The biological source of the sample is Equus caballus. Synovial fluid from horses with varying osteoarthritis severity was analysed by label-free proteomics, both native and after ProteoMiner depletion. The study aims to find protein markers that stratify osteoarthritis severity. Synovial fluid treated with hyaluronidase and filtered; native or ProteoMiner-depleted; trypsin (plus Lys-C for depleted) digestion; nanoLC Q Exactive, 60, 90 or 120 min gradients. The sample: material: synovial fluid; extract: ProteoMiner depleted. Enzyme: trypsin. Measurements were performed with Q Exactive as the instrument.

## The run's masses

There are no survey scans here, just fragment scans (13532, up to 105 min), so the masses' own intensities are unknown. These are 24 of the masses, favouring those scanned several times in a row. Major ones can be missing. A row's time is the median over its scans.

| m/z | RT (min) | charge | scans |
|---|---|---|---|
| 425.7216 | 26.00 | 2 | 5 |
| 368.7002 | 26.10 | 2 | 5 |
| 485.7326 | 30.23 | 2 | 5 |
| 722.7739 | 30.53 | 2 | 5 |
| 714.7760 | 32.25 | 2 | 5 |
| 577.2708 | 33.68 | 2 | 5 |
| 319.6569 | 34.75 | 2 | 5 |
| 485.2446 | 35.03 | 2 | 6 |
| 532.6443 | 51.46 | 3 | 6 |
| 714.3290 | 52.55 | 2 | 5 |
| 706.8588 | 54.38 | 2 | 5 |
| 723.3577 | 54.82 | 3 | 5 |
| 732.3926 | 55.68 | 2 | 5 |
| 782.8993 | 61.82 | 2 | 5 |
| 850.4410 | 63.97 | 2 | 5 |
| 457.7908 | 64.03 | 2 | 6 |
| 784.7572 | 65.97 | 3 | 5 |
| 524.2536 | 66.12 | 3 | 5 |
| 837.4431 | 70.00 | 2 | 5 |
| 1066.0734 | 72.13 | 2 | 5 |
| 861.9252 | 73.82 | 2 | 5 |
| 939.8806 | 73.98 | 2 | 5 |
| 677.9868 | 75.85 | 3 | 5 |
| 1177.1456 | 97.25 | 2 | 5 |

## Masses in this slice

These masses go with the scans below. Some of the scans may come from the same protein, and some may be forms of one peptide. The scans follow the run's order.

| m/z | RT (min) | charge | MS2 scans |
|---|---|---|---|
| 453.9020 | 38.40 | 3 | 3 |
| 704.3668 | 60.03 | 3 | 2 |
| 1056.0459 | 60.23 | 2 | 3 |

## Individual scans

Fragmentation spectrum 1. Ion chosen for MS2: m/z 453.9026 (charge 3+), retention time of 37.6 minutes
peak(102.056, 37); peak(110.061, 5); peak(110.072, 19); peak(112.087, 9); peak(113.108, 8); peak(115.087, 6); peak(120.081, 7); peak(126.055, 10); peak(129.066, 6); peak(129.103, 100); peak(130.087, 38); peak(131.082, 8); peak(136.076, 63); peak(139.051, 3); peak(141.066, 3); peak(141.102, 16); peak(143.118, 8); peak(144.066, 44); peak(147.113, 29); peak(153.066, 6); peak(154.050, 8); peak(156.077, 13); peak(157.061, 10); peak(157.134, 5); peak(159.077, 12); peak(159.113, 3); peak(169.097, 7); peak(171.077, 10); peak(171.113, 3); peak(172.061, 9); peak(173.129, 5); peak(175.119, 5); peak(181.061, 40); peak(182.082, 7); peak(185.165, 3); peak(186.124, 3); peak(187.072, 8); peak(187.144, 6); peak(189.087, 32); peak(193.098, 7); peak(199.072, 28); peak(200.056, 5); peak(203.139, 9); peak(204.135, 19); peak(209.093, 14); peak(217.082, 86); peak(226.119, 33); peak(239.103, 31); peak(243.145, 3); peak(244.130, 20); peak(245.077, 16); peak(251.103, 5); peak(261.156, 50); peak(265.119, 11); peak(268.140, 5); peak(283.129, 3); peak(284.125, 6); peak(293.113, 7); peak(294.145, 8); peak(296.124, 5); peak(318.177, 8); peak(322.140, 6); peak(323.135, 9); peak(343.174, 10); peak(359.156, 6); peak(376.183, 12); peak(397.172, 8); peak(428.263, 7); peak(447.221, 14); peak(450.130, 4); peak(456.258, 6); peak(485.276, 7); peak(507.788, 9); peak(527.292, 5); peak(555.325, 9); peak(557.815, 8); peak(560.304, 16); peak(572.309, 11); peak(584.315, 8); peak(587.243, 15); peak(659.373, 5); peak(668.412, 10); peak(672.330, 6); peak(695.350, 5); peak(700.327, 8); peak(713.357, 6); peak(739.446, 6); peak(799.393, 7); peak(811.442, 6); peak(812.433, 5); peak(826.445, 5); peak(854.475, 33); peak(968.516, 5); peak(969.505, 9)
Peaks accounted for: 147.113 (y1) | 261.156 (y2) | 131.082 (y2²⁺) | 560.304 (y4) | 507.788 (y8²⁺) | 572.309 (y9²⁺) | 217.082 (b2) | 672.330 (b6) | 129.103 (y1-H2O) | 130.087 (y1-NH3) | 243.145 (y2-H2O) | 244.130 (y2-NH3) | 199.072 (b2-H2O) | 189.087 (a2) | 456.258 (internal EGLR) | 584.315 (internal LRQE[+57.0215]) | 102.056 (E immonium) | 112.087 (R-NH3 immonium)
Candidates, best first:
#1 DTEGLRQE[+57.0215]LNK (70%)

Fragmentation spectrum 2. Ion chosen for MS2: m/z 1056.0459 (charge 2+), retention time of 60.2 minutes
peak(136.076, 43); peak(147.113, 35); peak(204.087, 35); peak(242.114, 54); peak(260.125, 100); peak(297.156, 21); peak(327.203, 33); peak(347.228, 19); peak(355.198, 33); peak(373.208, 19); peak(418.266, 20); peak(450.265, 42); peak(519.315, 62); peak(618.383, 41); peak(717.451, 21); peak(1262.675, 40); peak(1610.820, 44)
Peaks accounted for: 147.113 (y1) | 347.228 (y3) | 418.266 (y4) | 519.315 (y5) | 618.383 (y6) | 717.451 (y7) | 1262.675 (y12) | 1610.820 (y15) | 260.125 (b3) | 373.208 (b4) | 242.114 (b3-H2O) | 355.198 (b4-H2O) | 327.203 (internal NLV)
Candidates, best first:
#1 TGTLQSNFC[+57.0215]ASNLVVTATVK (99%)

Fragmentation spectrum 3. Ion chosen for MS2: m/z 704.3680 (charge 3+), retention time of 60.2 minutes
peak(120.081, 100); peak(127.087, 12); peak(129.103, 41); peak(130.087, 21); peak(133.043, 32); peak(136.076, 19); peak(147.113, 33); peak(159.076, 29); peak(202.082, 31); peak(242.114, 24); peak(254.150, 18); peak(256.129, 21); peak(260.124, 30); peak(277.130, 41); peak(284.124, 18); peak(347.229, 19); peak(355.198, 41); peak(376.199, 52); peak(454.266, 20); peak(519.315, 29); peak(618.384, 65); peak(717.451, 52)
The same neutral mass as scan 2, in a different charge state and at about the same time. Shared peaks include scan 2's b3, y1, y3, y5, y6 and y7.
Peaks accounted for: 147.113 (y1) | 347.229 (y3) | 519.315 (y5) | 618.384 (y6) | 717.451 (y7) | 159.076 (b2) | 260.124 (b3) | 129.103 (y1-H2O) | 130.087 (y1-NH3) | 242.114 (b3-H2O) | 355.198 (b4-H2O) | 202.082 (internal SN) | 120.081 (F immonium) | 133.043 (C(cam) immonium)
Candidates, best first:
#1 TGTLQSNFC[+57.0215]ASNLVVTATVK (90%)

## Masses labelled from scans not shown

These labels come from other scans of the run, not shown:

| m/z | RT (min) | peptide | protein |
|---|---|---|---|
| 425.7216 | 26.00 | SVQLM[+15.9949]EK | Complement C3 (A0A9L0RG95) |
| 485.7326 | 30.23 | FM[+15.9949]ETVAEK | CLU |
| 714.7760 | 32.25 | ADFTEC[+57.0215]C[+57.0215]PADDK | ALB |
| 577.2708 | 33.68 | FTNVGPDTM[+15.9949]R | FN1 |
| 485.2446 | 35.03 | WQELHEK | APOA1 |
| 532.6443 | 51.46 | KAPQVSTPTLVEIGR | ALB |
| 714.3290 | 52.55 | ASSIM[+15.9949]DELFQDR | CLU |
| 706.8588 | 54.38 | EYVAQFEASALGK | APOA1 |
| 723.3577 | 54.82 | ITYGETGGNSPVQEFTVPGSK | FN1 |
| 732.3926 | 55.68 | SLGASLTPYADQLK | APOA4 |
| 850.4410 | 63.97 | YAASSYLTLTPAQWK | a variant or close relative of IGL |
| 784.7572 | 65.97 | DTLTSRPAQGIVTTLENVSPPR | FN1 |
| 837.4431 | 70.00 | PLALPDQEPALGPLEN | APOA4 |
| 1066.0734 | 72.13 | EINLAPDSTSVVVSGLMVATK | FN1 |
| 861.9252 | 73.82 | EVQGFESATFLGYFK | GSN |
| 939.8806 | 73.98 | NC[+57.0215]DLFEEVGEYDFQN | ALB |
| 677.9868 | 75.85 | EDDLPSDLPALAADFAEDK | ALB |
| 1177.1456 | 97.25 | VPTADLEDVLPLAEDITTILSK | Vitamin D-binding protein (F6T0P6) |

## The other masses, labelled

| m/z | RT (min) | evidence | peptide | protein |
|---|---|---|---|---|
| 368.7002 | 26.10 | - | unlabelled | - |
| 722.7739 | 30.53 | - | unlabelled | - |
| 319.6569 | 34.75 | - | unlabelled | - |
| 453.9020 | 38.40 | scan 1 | DTEGLRQE[+57.0215]LNK (uncertain) | APOA1, if the peptide is right |
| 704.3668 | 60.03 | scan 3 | TGTLQSNFC[+57.0215]ASNLVVTATVK | PCOLCE |
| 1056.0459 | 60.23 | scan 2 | TGTLQSNFC[+57.0215]ASNLVVTATVK | PCOLCE |
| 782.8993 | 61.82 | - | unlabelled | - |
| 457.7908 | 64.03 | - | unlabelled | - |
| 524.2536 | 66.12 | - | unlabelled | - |